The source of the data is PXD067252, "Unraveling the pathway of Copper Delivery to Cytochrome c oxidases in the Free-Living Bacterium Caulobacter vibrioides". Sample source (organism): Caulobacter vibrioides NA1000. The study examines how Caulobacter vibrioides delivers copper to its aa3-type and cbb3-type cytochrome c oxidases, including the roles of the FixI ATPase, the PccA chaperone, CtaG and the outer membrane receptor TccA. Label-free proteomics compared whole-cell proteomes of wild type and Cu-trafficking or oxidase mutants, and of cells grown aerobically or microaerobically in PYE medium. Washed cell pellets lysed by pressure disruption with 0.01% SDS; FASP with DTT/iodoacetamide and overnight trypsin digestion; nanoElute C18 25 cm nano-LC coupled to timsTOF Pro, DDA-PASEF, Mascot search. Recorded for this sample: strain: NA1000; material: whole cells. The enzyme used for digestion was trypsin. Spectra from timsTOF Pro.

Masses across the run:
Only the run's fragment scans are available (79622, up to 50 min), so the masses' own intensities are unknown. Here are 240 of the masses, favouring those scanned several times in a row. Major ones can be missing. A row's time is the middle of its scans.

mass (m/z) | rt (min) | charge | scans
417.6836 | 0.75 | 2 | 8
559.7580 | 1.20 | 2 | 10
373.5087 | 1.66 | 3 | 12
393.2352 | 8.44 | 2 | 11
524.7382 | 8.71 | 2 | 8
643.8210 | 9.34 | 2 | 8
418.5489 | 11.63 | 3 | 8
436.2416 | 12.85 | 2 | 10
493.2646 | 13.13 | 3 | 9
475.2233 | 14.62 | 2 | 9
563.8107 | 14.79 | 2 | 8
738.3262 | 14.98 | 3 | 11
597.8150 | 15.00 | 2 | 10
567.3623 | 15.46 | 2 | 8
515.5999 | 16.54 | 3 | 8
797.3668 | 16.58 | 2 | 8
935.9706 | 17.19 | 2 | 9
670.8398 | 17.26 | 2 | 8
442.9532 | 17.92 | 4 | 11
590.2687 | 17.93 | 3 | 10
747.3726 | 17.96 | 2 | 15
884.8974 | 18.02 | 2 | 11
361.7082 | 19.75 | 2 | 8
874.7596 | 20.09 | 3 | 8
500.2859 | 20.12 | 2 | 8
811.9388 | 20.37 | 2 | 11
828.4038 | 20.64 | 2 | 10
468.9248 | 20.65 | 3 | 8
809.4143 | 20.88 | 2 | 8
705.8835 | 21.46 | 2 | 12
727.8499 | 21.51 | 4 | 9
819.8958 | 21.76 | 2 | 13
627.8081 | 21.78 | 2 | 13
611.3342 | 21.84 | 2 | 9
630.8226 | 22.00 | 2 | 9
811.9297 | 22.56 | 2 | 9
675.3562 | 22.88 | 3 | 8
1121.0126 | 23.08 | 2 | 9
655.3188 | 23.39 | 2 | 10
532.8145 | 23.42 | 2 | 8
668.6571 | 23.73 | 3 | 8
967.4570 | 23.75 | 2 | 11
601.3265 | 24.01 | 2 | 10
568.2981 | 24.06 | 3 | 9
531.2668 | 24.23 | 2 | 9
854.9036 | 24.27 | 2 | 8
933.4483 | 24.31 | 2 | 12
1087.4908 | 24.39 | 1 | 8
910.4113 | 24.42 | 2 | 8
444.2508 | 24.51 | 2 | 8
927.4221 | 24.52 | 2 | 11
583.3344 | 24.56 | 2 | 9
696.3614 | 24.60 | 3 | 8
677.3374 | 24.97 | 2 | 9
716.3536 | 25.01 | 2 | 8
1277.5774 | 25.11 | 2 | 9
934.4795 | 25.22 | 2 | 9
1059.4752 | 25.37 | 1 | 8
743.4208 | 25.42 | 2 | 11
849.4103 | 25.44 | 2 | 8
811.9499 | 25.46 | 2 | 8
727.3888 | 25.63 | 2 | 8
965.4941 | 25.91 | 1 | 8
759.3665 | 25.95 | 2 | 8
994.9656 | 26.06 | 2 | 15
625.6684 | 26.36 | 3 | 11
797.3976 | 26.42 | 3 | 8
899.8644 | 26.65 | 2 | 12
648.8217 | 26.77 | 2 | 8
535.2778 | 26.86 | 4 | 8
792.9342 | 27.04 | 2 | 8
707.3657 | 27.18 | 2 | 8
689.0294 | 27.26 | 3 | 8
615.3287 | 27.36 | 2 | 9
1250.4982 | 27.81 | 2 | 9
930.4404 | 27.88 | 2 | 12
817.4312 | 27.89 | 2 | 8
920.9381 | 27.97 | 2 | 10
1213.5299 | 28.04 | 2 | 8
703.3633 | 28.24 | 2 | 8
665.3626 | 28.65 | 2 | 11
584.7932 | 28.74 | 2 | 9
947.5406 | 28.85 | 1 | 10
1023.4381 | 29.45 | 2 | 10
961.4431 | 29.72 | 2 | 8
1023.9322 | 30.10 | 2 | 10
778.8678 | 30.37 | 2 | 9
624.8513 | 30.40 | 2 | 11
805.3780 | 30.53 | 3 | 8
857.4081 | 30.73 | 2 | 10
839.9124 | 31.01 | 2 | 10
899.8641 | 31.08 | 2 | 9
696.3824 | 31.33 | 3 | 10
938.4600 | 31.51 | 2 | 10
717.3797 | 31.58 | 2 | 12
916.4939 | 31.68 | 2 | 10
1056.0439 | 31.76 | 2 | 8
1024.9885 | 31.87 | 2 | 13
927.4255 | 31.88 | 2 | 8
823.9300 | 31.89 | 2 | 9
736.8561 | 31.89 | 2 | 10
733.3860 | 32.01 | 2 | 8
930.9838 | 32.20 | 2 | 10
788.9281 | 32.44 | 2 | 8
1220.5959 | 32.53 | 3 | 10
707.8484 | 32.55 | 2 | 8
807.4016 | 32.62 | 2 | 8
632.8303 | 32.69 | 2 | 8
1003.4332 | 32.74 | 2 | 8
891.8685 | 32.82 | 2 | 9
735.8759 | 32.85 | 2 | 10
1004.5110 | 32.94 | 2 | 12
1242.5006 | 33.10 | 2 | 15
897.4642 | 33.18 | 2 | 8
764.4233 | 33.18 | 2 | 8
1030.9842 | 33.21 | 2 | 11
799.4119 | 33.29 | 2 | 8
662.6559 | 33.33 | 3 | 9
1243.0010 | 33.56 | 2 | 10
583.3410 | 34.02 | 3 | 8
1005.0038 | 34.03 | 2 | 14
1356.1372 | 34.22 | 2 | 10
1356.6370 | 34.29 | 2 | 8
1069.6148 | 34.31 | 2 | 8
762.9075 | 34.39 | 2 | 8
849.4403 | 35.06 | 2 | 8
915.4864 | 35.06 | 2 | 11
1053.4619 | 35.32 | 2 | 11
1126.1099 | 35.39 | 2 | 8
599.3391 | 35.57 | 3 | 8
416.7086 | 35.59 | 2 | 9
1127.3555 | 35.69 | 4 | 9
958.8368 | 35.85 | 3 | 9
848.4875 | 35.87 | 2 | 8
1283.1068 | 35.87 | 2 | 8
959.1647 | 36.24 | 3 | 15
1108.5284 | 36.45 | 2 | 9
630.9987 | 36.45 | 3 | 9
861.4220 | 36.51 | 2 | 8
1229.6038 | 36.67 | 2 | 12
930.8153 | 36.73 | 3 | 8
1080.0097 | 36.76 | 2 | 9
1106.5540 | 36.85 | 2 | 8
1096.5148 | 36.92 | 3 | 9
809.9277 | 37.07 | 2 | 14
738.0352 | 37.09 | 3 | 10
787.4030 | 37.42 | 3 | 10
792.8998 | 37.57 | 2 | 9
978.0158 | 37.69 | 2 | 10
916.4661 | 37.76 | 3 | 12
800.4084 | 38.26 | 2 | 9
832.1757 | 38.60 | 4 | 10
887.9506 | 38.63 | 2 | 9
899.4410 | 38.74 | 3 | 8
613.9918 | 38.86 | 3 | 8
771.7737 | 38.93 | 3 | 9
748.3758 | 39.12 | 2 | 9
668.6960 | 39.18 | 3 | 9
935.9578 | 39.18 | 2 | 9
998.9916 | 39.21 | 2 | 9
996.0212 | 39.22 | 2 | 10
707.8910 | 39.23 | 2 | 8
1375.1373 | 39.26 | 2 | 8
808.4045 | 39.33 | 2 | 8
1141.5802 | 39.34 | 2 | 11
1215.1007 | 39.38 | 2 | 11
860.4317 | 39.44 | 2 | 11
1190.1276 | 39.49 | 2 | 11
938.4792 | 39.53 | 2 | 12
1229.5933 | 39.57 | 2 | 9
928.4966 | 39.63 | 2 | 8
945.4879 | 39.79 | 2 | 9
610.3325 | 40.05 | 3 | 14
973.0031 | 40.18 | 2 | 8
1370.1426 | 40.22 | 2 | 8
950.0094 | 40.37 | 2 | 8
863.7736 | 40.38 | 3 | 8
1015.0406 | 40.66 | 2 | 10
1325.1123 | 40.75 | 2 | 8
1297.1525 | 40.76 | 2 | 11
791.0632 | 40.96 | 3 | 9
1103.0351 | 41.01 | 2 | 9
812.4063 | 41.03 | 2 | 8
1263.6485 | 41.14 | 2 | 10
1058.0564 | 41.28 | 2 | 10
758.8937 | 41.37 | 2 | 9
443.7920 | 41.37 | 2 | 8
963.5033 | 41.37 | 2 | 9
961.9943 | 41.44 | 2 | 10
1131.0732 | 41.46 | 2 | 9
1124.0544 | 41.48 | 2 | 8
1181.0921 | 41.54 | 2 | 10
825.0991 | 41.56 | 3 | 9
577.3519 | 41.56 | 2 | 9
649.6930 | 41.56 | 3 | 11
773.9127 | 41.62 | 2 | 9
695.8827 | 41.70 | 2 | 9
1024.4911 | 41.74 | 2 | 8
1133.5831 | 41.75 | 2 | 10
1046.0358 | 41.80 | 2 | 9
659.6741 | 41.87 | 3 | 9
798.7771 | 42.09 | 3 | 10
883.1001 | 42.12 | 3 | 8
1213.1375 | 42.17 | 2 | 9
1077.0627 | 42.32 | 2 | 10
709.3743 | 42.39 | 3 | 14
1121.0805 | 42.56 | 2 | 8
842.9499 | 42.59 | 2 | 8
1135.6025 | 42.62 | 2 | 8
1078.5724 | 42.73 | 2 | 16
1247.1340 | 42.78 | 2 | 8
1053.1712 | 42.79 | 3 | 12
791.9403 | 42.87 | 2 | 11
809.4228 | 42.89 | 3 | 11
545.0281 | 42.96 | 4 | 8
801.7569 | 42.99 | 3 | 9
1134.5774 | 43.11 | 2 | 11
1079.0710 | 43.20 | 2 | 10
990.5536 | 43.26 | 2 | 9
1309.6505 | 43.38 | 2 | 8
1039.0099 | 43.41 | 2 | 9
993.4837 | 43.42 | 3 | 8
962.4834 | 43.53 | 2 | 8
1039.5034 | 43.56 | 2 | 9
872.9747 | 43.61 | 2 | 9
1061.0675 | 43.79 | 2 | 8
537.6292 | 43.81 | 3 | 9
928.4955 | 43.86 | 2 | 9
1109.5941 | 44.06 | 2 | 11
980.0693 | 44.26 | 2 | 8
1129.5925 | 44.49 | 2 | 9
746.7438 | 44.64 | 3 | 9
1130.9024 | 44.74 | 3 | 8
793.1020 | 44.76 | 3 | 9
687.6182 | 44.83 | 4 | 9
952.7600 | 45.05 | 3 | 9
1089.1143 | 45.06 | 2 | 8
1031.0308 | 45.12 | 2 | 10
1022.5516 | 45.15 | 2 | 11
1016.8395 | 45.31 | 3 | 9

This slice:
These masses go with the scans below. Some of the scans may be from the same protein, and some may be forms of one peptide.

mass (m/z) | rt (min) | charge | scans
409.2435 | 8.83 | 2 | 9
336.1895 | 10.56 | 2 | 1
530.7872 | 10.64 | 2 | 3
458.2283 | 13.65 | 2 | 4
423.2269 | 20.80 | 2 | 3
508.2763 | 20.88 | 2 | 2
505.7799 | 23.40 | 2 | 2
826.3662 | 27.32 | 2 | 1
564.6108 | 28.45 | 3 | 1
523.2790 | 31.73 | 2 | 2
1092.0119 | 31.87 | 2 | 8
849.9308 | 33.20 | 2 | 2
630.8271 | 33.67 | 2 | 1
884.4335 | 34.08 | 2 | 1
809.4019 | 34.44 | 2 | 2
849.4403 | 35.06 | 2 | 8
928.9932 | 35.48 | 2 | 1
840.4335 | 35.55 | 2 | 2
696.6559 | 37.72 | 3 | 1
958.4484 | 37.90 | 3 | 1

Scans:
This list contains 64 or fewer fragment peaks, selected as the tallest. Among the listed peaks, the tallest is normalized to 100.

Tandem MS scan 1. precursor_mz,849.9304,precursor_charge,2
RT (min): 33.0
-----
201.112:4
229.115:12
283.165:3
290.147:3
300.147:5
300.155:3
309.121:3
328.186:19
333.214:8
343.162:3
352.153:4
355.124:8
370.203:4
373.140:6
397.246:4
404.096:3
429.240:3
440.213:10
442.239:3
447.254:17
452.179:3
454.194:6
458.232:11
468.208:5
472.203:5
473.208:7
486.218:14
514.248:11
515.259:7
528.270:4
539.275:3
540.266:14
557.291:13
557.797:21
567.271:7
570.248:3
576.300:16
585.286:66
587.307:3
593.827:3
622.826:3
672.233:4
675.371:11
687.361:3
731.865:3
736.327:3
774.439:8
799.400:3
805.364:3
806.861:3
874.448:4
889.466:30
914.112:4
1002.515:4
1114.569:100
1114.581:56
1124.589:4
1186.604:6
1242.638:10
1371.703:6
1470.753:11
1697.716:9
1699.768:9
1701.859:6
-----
Proposed peptides:
1) DLVEGAPQN[Deamidated]VVENVSK (very strong, 98%)
Source protein: Large ribosomal subunit protein bL12 (rplL, B8GZW2)
Peaks accounted for: 229.115 -> b2, 328.186 -> b3, 333.214 -> y3, 343.162 -> int. QN[Deamidated]V, 429.240 -> y4-H2O, 440.213 -> int. PQN[Deamidated]V, 447.254 -> y4, 514.248 -> b5, 557.291 -> a6, 557.797 -> y10^2+, 567.271 -> b6-H2O, 576.300 -> y5, 585.286 -> b6, 675.371 -> y6, 774.439 -> y7, 889.466 -> y8, 1114.569 -> y10, 1242.638 -> y12, 1470.753 -> y14

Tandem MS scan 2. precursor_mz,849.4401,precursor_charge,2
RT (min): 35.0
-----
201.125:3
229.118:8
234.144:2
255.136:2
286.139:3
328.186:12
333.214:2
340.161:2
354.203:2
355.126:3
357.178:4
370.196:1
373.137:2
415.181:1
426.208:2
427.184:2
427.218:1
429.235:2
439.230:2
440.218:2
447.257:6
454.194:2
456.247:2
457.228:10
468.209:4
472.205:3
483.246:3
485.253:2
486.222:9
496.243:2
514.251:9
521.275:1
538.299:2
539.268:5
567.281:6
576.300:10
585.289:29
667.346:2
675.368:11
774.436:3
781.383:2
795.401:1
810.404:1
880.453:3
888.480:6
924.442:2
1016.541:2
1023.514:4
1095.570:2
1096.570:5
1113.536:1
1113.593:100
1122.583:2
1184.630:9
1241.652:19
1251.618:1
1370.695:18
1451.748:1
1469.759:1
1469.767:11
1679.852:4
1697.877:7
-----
Against scan 1, this peptide measures about 0.98 Da lighter. Recurring here: that scan's b3, b5, b6, y3, y4, y5, y6 and y7. Moved by the same mass: scan 1's y8 to 888.480, y10 to 1113.593, y12 to 1241.652, y14 to 1469.759.
Proposed peptides:
1) DLVEGAPQNVVENVSK (very strong, 99%)
Source protein: Large ribosomal subunit protein bL12 (rplL, B8GZW2)
Peaks accounted for: 201.125 -> a2, 229.118 -> b2, 234.144 -> y2, 286.139 -> int. VEG, 328.186 -> b3, 333.214 -> y3, 340.161 -> int. PQN, 357.178 -> int. VEGA, 429.235 -> a4, 439.230 -> int. PQNV, 447.257 -> y4, 457.228 -> b4, 496.243 -> b5-H2O, 514.251 -> b5, 538.299 -> int. PQNVV, 567.281 -> b6-H2O, 576.300 -> y5, 585.289 -> b6, 667.346 -> int. PQNVVE, 675.368 -> y6, 774.436 -> y7, 810.404 -> b8, 888.480 -> y8, 924.442 -> b9, 1016.541 -> y9, 1023.514 -> b10, 1096.570 -> y10-NH3, 1113.593 -> y10, 1122.583 -> b11, 1184.630 -> y11, 1241.652 -> y12, 1251.618 -> b12, 1370.695 -> y13, 1451.748 -> y14-H2O, 1469.759 -> y14, 1697.877 -> prec

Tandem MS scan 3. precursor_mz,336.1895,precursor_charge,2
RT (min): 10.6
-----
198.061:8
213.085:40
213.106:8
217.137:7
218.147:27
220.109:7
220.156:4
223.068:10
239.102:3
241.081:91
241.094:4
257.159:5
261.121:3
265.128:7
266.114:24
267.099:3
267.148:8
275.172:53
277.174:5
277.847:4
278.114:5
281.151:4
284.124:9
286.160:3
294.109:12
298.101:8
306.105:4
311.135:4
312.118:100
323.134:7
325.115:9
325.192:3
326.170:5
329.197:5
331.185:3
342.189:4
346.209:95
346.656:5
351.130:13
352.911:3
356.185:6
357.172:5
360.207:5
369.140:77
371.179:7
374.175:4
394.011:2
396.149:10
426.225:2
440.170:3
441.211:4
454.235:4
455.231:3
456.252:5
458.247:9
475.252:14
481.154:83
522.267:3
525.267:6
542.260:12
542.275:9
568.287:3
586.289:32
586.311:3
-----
Proposed peptides:
1) LT[Dehydrated]EAGAK (strong, 85%)
Source protein: Large ribosomal subunit protein bL12 (rplL, B8GZW2)
Peaks accounted for: 218.147 -> y2, 257.159 -> y3-H2O, 266.114 -> int. T[Dehydrated]EA-H2O, 275.172 -> y3, 284.124 -> int. T[Dehydrated]EA, 326.170 -> b3, 346.209 -> y4, 454.235 -> b5, 475.252 -> y5, 525.267 -> b6

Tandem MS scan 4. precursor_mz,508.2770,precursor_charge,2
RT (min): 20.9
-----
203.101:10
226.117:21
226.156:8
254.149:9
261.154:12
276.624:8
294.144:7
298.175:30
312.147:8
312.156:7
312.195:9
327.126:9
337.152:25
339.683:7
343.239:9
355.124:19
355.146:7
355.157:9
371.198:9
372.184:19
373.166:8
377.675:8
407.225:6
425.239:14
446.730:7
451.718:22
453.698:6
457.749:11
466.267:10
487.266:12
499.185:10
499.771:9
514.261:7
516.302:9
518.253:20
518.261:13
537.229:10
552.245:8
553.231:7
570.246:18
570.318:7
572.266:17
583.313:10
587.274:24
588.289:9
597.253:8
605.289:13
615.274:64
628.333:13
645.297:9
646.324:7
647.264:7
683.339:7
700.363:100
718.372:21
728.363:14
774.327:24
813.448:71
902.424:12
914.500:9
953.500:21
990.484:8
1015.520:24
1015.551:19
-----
Proposed peptides: unassigned

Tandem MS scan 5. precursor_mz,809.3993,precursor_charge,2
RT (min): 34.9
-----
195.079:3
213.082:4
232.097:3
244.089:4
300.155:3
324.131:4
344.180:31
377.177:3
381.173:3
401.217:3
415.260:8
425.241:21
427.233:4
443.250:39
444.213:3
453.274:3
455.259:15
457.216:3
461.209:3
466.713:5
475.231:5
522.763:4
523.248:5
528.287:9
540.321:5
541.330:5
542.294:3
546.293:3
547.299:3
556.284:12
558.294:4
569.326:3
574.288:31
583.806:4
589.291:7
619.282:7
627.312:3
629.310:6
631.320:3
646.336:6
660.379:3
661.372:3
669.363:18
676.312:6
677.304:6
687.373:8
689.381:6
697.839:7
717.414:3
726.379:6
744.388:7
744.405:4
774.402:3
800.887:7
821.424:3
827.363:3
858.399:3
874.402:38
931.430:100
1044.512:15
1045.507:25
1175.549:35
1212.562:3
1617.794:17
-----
Proposed peptides:
1) ETLVMLGPTGGQGSDR (very strong, 99%)
Source protein: Acetyltransferase (CCNA_02292, A0A0H3CA20)
Peaks accounted for: 344.180 -> b3, 377.177 -> y3, 425.241 -> b4-H2O, 443.250 -> b4, 457.216 -> y10-H2O^2+, 522.763 -> y11^2+, 546.293 -> a5, 556.284 -> b5-H2O, 574.288 -> b5, 619.282 -> y6, 629.310 -> y13-NH3^2+, 669.363 -> b6-H2O, 676.312 -> y7, 687.373 -> b6, 726.379 -> b7-H2O, 744.388 -> b7, 800.887 -> prec-NH3^2+, 874.402 -> y9, 931.430 -> y10, 1044.512 -> y11, 1175.549 -> y12, 1617.794 -> prec

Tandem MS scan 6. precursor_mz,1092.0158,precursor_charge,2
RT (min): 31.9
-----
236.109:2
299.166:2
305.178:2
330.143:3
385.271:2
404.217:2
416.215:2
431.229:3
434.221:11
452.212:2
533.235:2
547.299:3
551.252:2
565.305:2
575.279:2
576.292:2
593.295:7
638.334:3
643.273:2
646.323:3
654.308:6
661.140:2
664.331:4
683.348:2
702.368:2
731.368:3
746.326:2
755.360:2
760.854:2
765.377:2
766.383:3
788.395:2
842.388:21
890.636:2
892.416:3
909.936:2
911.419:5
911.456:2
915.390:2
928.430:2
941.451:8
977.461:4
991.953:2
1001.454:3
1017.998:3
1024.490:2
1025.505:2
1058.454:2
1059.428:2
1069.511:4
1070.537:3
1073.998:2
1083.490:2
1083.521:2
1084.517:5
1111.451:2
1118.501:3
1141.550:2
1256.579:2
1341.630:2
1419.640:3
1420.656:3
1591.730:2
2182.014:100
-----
Proposed peptides:
1) ALTGSYATYDAQVSTGYETGK (very strong, 99%)
Source protein: TonB-dependent receptor (CCNA_01859, A0A0H3C8C8)
Peaks accounted for: 305.178 -> y3, 416.215 -> y4-H2O, 434.221 -> y4, 575.279 -> b6-H2O, 593.295 -> b6, 646.323 -> b7-H2O, 654.308 -> y6, 664.331 -> b7, 755.360 -> y7, 765.377 -> b8, 842.388 -> y8, 928.430 -> b9, 941.451 -> y9, 1069.511 -> y10, 1083.490 -> prec-NH3^2+, 1341.630 -> b13

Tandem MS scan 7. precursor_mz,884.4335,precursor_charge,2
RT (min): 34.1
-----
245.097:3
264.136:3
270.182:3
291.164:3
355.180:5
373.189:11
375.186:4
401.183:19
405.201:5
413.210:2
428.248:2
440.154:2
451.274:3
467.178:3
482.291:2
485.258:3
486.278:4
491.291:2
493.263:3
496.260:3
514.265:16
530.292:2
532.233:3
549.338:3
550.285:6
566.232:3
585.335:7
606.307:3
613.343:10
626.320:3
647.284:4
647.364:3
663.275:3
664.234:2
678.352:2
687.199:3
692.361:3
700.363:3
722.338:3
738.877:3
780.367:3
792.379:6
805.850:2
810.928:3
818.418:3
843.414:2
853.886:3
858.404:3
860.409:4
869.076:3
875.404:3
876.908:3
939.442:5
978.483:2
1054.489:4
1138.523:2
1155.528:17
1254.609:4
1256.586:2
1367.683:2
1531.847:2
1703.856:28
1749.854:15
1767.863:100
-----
Proposed peptides:
1) M[Oxidation]PGVLVTDFNQGTTSGK (very strong, 99%)
Source protein: TonB-dependent receptor (CCNA_01859, A0A0H3C8C8)
Peaks accounted for: 245.097 -> b2, 270.182 -> int. GVL, 291.164 -> y3, 373.189 -> a4, 375.186 -> y4-NH3, 401.183 -> b4, 486.278 -> a5, 493.263 -> y5, 496.260 -> b5-H2O, 514.265 -> b5, 549.338 -> b6-CH4SO, 550.285 -> y6, 613.343 -> b6, 678.352 -> y7, 792.379 -> y8, 810.928 -> y16^2+, 939.442 -> y9, 1054.489 -> y10, 1138.523 -> y11-NH3, 1155.528 -> y11, 1254.609 -> y12, 1367.683 -> y13, 1767.863 -> prec

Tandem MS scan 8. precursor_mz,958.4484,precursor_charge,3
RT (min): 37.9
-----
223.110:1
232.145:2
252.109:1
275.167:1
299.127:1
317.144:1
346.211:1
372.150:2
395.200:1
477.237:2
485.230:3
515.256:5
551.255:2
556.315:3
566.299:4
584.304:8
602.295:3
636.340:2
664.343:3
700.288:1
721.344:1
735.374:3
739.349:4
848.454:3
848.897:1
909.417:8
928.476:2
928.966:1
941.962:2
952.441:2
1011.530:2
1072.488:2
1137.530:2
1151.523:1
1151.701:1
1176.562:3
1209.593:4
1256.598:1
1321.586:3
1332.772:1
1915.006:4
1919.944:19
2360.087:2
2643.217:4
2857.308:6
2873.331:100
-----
Proposed peptides:
1) NLTDADREYVWWDGAQTLHSPADGR (strong, 90%)
Source protein: TonB-dependent receptor (CCNA_01859, A0A0H3C8C8)
Peaks accounted for: 477.237 -> y9^2+, 515.256 -> y5, 602.295 -> y6, 721.344 -> y7-H2O, 739.349 -> y7, 848.897 -> y15^2+, 952.441 -> prec-H2O^3+, 1209.593 -> y12, 1321.586 -> b23^2+, 2873.331 -> prec

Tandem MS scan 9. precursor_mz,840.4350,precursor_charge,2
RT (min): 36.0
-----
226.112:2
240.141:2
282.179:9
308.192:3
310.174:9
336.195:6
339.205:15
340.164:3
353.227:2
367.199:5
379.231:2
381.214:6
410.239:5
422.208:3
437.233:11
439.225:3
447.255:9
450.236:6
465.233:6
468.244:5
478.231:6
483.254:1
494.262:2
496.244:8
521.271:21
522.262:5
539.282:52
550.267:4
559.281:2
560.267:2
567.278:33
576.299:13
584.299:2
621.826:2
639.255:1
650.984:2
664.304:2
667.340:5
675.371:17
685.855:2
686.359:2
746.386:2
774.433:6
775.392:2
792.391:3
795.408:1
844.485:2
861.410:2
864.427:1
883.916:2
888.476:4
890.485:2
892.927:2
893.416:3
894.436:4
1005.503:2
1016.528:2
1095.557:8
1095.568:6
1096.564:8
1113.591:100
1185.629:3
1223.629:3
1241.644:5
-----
Compared with scan 2, the neutral mass is about 18.01 Da lighter. Shared peaks include that scan's y4, y5, y6, y7, y8, y9, y10 and y12. Shifted by that mass: scan 2's b3 to 310.174, b4 to 439.225, b5 to 496.244, b6 to 567.278, b8 to 792.391.
Proposed peptides:
1) D[Dehydrated]LVEGAPQNVVENVSK (strong, 85%)
Source protein: Large ribosomal subunit protein bL12 (rplL, B8GZW2)
Peaks accounted for: 282.179 -> a3, 310.174 -> b3, 340.164 -> int. PQN, 439.225 -> b4, 447.255 -> y4, 468.244 -> a5, 478.231 -> b5-H2O, 496.244 -> b5, 539.282 -> a6, 559.281 -> y5-NH3, 567.278 -> b6, 576.299 -> y5, 584.299 -> y11-NH3^2+, 667.340 -> int. PQNVVE, 675.371 -> y6, 685.855 -> y13^2+, 686.359 -> y13^2+ isotope, 774.433 -> y7, 792.391 -> b8, 888.476 -> y8, 1005.503 -> b10, 1016.528 -> y9, 1095.568 -> y10-H2O, 1096.564 -> y10-NH3, 1113.591 -> y10, 1223.629 -> y12-H2O, 1241.644 -> y12

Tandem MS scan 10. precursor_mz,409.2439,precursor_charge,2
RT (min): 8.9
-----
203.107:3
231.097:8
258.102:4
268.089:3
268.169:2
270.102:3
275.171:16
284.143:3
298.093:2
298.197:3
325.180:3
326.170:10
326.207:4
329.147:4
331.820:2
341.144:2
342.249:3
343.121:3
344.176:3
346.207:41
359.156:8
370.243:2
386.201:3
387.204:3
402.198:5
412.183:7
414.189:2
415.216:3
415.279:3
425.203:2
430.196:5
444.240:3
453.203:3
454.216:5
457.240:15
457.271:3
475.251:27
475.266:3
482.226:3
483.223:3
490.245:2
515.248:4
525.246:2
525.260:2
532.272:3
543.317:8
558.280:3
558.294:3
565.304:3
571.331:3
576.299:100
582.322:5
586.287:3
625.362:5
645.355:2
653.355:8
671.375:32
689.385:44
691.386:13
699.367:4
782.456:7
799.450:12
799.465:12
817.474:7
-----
Against scan 3, the neutral mass is about 146.11 Da heavier. Recurring here: that scan's y3, y4 and y5. Shifted by that mass: scan 3's b6 to 671.375 (b7 here).
Proposed peptides:
1) KLTEAGAK (very strong, 99%)
Source protein: Large ribosomal subunit protein bL12 (rplL, B8GZW2)
Peaks accounted for: 231.097 -> int. TE, 275.171 -> y3, 326.207 -> b3-NH3, 329.147 -> int. EAGA, 346.207 -> y4, 359.156 -> int. TEAG, 415.216 -> int. LTEA, 457.240 -> y5-H2O, 475.251 -> y5, 543.317 -> b5, 558.294 -> y6-H2O, 576.299 -> y6, 582.322 -> b6-H2O, 653.355 -> b7-H2O, 671.375 -> b7, 689.385 -> y7, 817.474 -> prec

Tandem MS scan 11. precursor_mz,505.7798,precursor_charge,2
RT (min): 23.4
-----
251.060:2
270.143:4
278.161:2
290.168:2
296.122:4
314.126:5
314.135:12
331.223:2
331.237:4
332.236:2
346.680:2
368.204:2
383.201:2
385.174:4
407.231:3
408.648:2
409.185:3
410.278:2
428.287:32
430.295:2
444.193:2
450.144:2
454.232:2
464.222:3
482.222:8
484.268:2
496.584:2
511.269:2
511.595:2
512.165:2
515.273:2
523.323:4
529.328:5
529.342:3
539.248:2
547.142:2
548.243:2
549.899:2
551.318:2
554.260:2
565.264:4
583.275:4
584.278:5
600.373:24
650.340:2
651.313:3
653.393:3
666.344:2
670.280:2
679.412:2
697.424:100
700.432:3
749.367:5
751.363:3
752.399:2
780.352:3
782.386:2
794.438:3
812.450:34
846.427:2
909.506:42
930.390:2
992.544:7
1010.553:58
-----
Proposed peptides:
1) TPDPATPALK (very strong, 99%)
Source protein: TonB-dependent receptor (CCNA_01859, A0A0H3C8C8)
Peaks accounted for: 270.143 -> int. PAT, 296.122 -> b3-H2O, 314.135 -> b3, 331.237 -> y3, 385.174 -> int. DPAT, 410.278 -> y4-H2O, 428.287 -> y4, 454.232 -> a5, 464.222 -> b5-H2O, 482.222 -> b5, 529.328 -> y5, 551.318 -> int. PATPAL, 565.264 -> b6-H2O, 583.275 -> b6, 600.373 -> y6, 679.412 -> y7-H2O, 697.424 -> y7, 751.363 -> b8, 794.438 -> y8-H2O, 812.450 -> y8, 846.427 -> b9-H2O, 909.506 -> y9, 1010.553 -> prec

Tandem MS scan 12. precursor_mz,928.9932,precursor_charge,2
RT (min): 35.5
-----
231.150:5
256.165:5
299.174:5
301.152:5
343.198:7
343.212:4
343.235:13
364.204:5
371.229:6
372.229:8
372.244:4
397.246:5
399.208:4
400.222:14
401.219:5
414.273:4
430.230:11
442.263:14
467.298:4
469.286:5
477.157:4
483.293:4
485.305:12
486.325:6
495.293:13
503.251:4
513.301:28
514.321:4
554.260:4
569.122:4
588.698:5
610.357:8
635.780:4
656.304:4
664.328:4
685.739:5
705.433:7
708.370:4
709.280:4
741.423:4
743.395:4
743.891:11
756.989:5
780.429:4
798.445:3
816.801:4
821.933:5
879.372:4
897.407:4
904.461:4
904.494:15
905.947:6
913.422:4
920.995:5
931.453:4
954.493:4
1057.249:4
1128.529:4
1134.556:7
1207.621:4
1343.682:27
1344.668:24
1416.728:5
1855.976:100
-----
Proposed peptides:
1) LTGVAAPIN[Deamidated]DYGAIQQPK (strong, 95%)
Source protein: TonB-dependent receptor (CCNA_01859, A0A0H3C8C8)
Peaks accounted for: 299.174 -> int. GVAA, 343.235 -> a4, 371.229 -> b4, 372.229 -> y3, 414.273 -> a5, 442.263 -> b5, 495.293 -> b6-H2O, 513.301 -> b6, 610.357 -> b7, 664.328 -> y12-NH3^2+, 705.433 -> b8-H2O, 708.370 -> y13^2+, 741.423 -> y7, 743.891 -> y14^2+, 821.933 -> y16^2+, 904.494 -> y8, 1134.556 -> y10, 1344.668 -> y12

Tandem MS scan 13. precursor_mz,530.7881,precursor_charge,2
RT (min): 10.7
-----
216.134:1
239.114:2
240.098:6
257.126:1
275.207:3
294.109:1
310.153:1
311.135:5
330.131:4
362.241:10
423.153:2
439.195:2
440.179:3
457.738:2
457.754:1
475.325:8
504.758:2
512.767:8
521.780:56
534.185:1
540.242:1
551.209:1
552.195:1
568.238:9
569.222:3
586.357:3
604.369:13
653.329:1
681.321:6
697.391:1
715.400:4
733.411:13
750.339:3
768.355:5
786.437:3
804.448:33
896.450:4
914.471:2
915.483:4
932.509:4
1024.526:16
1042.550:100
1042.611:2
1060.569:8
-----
Proposed peptides:
1) QQAEEISKK (very strong, 99%)
Source protein: Large ribosomal subunit protein bL12 (rplL, B8GZW2)
Peaks accounted for: 216.134 -> int. SK, 239.114 -> b2-H2O, 240.098 -> b2-NH3, 257.126 -> b2, 275.207 -> y2, 310.153 -> b3-H2O, 311.135 -> b3-NH3, 330.131 -> int. AEE, 362.241 -> y3, 439.195 -> b4-H2O, 440.179 -> b4-NH3, 457.738 -> b8^2+, 457.754 -> y8-H2O^2+, 475.325 -> y4, 521.780 -> prec-H2O^2+, 568.238 -> b5-H2O, 569.222 -> b5-NH3, 586.357 -> y5-H2O, 604.369 -> y5, 681.321 -> b6-H2O, 715.400 -> y6-H2O, 733.411 -> y6, 768.355 -> b7-H2O, 786.437 -> y7-H2O, 804.448 -> y7, 896.450 -> b8-H2O, 915.483 -> y8-NH3, 932.509 -> y8, 1060.569 -> prec

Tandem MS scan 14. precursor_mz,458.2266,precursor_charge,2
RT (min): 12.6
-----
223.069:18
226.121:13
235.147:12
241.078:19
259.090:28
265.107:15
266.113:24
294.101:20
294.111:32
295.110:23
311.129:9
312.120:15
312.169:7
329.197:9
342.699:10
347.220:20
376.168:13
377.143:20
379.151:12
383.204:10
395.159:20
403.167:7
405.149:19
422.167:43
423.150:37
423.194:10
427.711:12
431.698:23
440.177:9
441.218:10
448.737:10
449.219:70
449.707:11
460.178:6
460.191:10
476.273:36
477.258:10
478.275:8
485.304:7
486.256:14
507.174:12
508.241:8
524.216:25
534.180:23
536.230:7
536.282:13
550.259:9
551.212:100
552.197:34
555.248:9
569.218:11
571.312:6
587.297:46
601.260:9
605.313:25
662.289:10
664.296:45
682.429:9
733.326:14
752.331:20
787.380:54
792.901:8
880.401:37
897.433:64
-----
Proposed peptides:
1) [Gln->pyro-Glu]-QQAEEISK (strong, 90%)
Source protein: Large ribosomal subunit protein bL12 (rplL, B8GZW2)
Peaks accounted for: 223.069 -> b2-NH3, 259.090 -> int. EE, 294.111 -> b3-NH3, 311.129 -> b3, 422.167 -> b4-H2O, 423.150 -> b4-NH3, 440.177 -> b4, 449.219 -> prec-H2O^2+, 449.707 -> prec-NH3^2+, 476.273 -> y4, 551.212 -> b5-H2O, 552.197 -> b5-NH3, 569.218 -> b5, 587.297 -> y5-H2O, 605.313 -> y5, 664.296 -> b6-H2O, 787.380 -> y7-NH3

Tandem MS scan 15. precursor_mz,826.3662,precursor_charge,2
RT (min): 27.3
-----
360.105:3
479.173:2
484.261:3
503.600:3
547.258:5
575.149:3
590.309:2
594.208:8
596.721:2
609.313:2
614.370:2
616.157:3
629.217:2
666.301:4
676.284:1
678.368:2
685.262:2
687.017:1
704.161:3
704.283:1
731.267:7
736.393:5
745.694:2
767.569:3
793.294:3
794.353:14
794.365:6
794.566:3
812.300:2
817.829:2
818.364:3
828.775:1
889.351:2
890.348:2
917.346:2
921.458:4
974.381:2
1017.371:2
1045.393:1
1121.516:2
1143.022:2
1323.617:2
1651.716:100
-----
Proposed peptides:
1) YADEDHWGAM[Oxidation]TALR (strong, 90%)
Source protein: TonB-dependent receptor (CCNA_01859, A0A0H3C8C8)
Peaks accounted for: 479.173 -> b4, 594.208 -> b5, 596.721 -> b10^2+, 678.368 -> y6, 731.267 -> b6, 794.365 -> prec-CH4SO^2+, 889.351 -> a7, 890.348 -> a7 isotope, 917.346 -> b7, 921.458 -> y8, 974.381 -> b8, 1045.393 -> b9, 1651.716 -> prec

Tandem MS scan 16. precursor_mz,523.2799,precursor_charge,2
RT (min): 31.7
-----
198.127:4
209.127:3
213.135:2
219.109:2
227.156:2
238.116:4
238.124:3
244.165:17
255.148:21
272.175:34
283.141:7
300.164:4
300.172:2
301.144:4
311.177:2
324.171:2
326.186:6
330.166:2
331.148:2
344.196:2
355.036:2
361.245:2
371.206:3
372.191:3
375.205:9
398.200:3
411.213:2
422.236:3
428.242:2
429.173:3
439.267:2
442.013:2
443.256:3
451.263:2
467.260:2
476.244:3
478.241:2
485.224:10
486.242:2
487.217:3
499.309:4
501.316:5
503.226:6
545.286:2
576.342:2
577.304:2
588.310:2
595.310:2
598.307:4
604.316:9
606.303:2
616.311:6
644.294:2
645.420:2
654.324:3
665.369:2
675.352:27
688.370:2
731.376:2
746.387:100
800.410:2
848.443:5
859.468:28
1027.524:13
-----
Proposed peptides: not identified

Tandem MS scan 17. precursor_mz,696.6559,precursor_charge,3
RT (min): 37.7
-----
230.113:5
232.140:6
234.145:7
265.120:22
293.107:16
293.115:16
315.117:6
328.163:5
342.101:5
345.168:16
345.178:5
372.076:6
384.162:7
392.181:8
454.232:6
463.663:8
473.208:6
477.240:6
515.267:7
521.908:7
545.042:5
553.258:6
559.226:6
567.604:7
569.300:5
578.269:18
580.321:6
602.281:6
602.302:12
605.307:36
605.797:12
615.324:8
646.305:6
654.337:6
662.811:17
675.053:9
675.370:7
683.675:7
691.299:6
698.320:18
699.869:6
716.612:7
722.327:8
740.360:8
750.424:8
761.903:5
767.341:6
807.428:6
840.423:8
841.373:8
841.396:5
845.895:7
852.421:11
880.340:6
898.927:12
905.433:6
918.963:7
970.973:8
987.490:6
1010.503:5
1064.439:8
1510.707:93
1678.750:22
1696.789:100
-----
Against scan 8, this peptide measures about 785.38 Da lighter. Shared peaks include that scan's y5, y6 and y9^2+.
Proposed peptides:
1) EYVWWDGAQTLHSPADGR (very strong, 99%)
Source protein: TonB-dependent receptor (CCNA_01859, A0A0H3C8C8)
Peaks accounted for: 230.113 -> int. QT, 232.140 -> y2, 265.120 -> a2, 293.115 -> b2, 392.181 -> b3, 477.240 -> y9^2+, 515.267 -> y5, 578.269 -> b4, 602.281 -> y6, 605.307 -> y12^2+, 662.811 -> y13^2+, 722.327 -> y7-NH3, 852.421 -> y8, 970.973 -> y17-H2O^2+, 1510.707 -> y14, 1678.750 -> y15-H2O, 1696.789 -> y15

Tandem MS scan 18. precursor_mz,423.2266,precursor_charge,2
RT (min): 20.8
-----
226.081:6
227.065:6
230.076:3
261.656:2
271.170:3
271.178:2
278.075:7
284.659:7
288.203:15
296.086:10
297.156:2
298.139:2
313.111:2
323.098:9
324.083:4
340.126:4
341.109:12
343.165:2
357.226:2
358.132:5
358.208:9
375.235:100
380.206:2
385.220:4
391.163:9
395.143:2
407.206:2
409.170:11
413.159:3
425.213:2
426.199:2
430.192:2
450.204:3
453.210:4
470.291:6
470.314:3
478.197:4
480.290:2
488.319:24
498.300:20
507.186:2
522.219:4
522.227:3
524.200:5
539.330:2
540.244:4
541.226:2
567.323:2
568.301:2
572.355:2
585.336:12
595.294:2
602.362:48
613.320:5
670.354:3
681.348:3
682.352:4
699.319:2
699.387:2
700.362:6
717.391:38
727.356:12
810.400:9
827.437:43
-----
Proposed peptides:
1) QDNISLR (very strong, 99%)
Source protein: TonB-dependent receptor (CCNA_01859, A0A0H3C8C8)
Peaks accounted for: 226.081 -> b2-H2O, 227.065 -> b2-NH3, 230.076 -> int. DN, 271.178 -> y2-NH3, 288.203 -> y2, 340.126 -> b3-H2O, 341.109 -> b3-NH3, 357.226 -> y3-H2O, 358.132 -> b3, 358.208 -> y3-NH3, 375.235 -> y3, 430.192 -> int. DNIS, 453.210 -> b4-H2O, 488.319 -> y4, 540.244 -> b5-H2O, 541.226 -> b5-NH3, 585.336 -> y5-NH3, 602.362 -> y5, 700.362 -> y6-NH3, 717.391 -> y6

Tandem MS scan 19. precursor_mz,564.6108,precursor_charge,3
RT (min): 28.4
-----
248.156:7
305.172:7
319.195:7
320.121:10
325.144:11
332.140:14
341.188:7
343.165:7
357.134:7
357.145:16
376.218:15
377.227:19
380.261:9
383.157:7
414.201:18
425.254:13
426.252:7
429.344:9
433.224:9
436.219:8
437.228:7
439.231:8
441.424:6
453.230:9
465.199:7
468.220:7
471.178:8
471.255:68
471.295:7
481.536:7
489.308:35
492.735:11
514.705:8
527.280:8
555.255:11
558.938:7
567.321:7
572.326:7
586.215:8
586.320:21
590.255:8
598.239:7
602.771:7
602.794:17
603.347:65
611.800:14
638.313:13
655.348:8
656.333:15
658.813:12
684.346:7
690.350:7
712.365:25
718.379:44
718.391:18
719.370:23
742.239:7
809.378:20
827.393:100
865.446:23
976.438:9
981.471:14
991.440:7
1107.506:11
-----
Proposed peptides:
1) KLNDPSGDFDNLGATK (very strong, 99%)
Source protein: TonB-dependent receptor (CCNA_01859, A0A0H3C8C8)
Peaks accounted for: 248.156 -> y2, 319.195 -> y3, 343.165 -> int. LND, 376.218 -> y4, 414.201 -> b8^2+, 433.224 -> y8^2+, 471.255 -> b4, 471.295 -> y5-H2O, 489.308 -> y5, 558.938 -> prec-NH3^3+, 586.320 -> y6-NH3, 602.771 -> y12-NH3^2+, 603.347 -> y6, 638.313 -> b6-NH3, 655.348 -> b6, 658.813 -> b12^2+, 712.365 -> b7, 718.379 -> y7, 809.378 -> b8-H2O, 827.393 -> b8, 865.446 -> y8, 1107.506 -> y11-NH3

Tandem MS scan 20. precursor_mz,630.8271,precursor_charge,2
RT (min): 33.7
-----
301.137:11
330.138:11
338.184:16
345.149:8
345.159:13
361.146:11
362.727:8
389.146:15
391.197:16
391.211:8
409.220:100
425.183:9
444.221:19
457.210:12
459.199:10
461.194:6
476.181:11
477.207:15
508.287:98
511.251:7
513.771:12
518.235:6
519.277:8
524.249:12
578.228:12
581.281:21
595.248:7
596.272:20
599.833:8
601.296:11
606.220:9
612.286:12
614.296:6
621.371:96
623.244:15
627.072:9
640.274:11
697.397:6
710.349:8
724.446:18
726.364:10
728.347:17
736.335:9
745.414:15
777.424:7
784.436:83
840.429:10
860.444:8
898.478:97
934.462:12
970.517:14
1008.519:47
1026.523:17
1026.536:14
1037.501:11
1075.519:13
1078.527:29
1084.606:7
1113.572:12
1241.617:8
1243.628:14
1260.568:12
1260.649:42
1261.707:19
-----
Proposed peptides:
1) FSQNYLVAYR (strong, 90%)
Source protein: TonB-dependent receptor (CCNA_01859, A0A0H3C8C8)
Peaks accounted for: 330.138 -> int. SQN, 338.184 -> y2, 345.159 -> b3-H2O, 391.197 -> int. NYL, 391.211 -> y3-H2O, 409.220 -> y3, 459.199 -> b4-H2O, 477.207 -> b4, 508.287 -> y4, 513.771 -> y8^2+, 621.371 -> y5, 623.244 -> b5-NH3, 640.274 -> b5, 736.335 -> b6-NH3, 784.436 -> y6, 898.478 -> y7, 1026.536 -> y8, 1113.572 -> y9
Probable second peptide in the scan: TELDHPQHRPNVGVVLFHPDGR (4+, m/z 630.83): 444.221 -> y4, 581.281 -> y5, 596.272 -> b5, 728.347 -> y6

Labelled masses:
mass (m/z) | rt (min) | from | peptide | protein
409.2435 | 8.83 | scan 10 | KLTEAGAK | rplL
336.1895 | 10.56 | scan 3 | LT[Dehydrated]EAGAK | rplL
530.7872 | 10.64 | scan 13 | QQAEEISKK | rplL
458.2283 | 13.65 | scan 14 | [Gln->pyro-Glu]-QQAEEISK | rplL
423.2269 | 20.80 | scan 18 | QDNISLR | TonB-dependent receptor (A0A0H3C8C8)
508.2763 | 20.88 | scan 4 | no label | -
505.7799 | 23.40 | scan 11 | TPDPATPALK | TonB-dependent receptor (A0A0H3C8C8)
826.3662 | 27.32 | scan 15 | YADEDHWGAM[Oxidation]TALR | TonB-dependent receptor (A0A0H3C8C8)
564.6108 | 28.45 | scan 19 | KLNDPSGDFDNLGATK | TonB-dependent receptor (A0A0H3C8C8)
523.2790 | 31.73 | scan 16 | no label | -
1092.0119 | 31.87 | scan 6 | ALTGSYATYDAQVSTGYETGK | TonB-dependent receptor (A0A0H3C8C8)
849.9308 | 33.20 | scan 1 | DLVEGAPQN[Deamidated]VVENVSK | rplL
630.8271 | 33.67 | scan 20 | FSQNYLVAYR | TonB-dependent receptor (A0A0H3C8C8)
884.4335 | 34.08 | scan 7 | M[Oxidation]PGVLVTDFNQGTTSGK | TonB-dependent receptor (A0A0H3C8C8)
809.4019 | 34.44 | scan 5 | ETLVMLGPTGGQGSDR | Acetyltransferase (A0A0H3CA20)
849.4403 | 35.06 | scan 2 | DLVEGAPQNVVENVSK | rplL
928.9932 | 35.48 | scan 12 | LTGVAAPIN[Deamidated]DYGAIQQPK | TonB-dependent receptor (A0A0H3C8C8)
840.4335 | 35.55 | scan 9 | D[Dehydrated]LVEGAPQNVVENVSK | rplL
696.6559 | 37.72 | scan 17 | EYVWWDGAQTLHSPADGR | TonB-dependent receptor (A0A0H3C8C8)
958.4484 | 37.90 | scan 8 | NLTDADREYVWWDGAQTLHSPADGR | TonB-dependent receptor (A0A0H3C8C8)

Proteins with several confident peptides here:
- Scans 1, 2, 3, 9, 10, 13 and 14: 5 peptides of Large ribosomal subunit protein bL12 (rplL, B8GZW2). These scans cover residues 92-123 of its 127 residues.
- Scans 6, 7, 8, 11, 12, 15, 17, 18, 19 and 20: 10 peptides of TonB-dependent receptor (CCNA_01859, A0A0H3C8C8). These scans cover residues 83-99, 179-209, 325-338, 360-366, 421-438, 515-530, 561-570 and 643-667 of its 677 residues.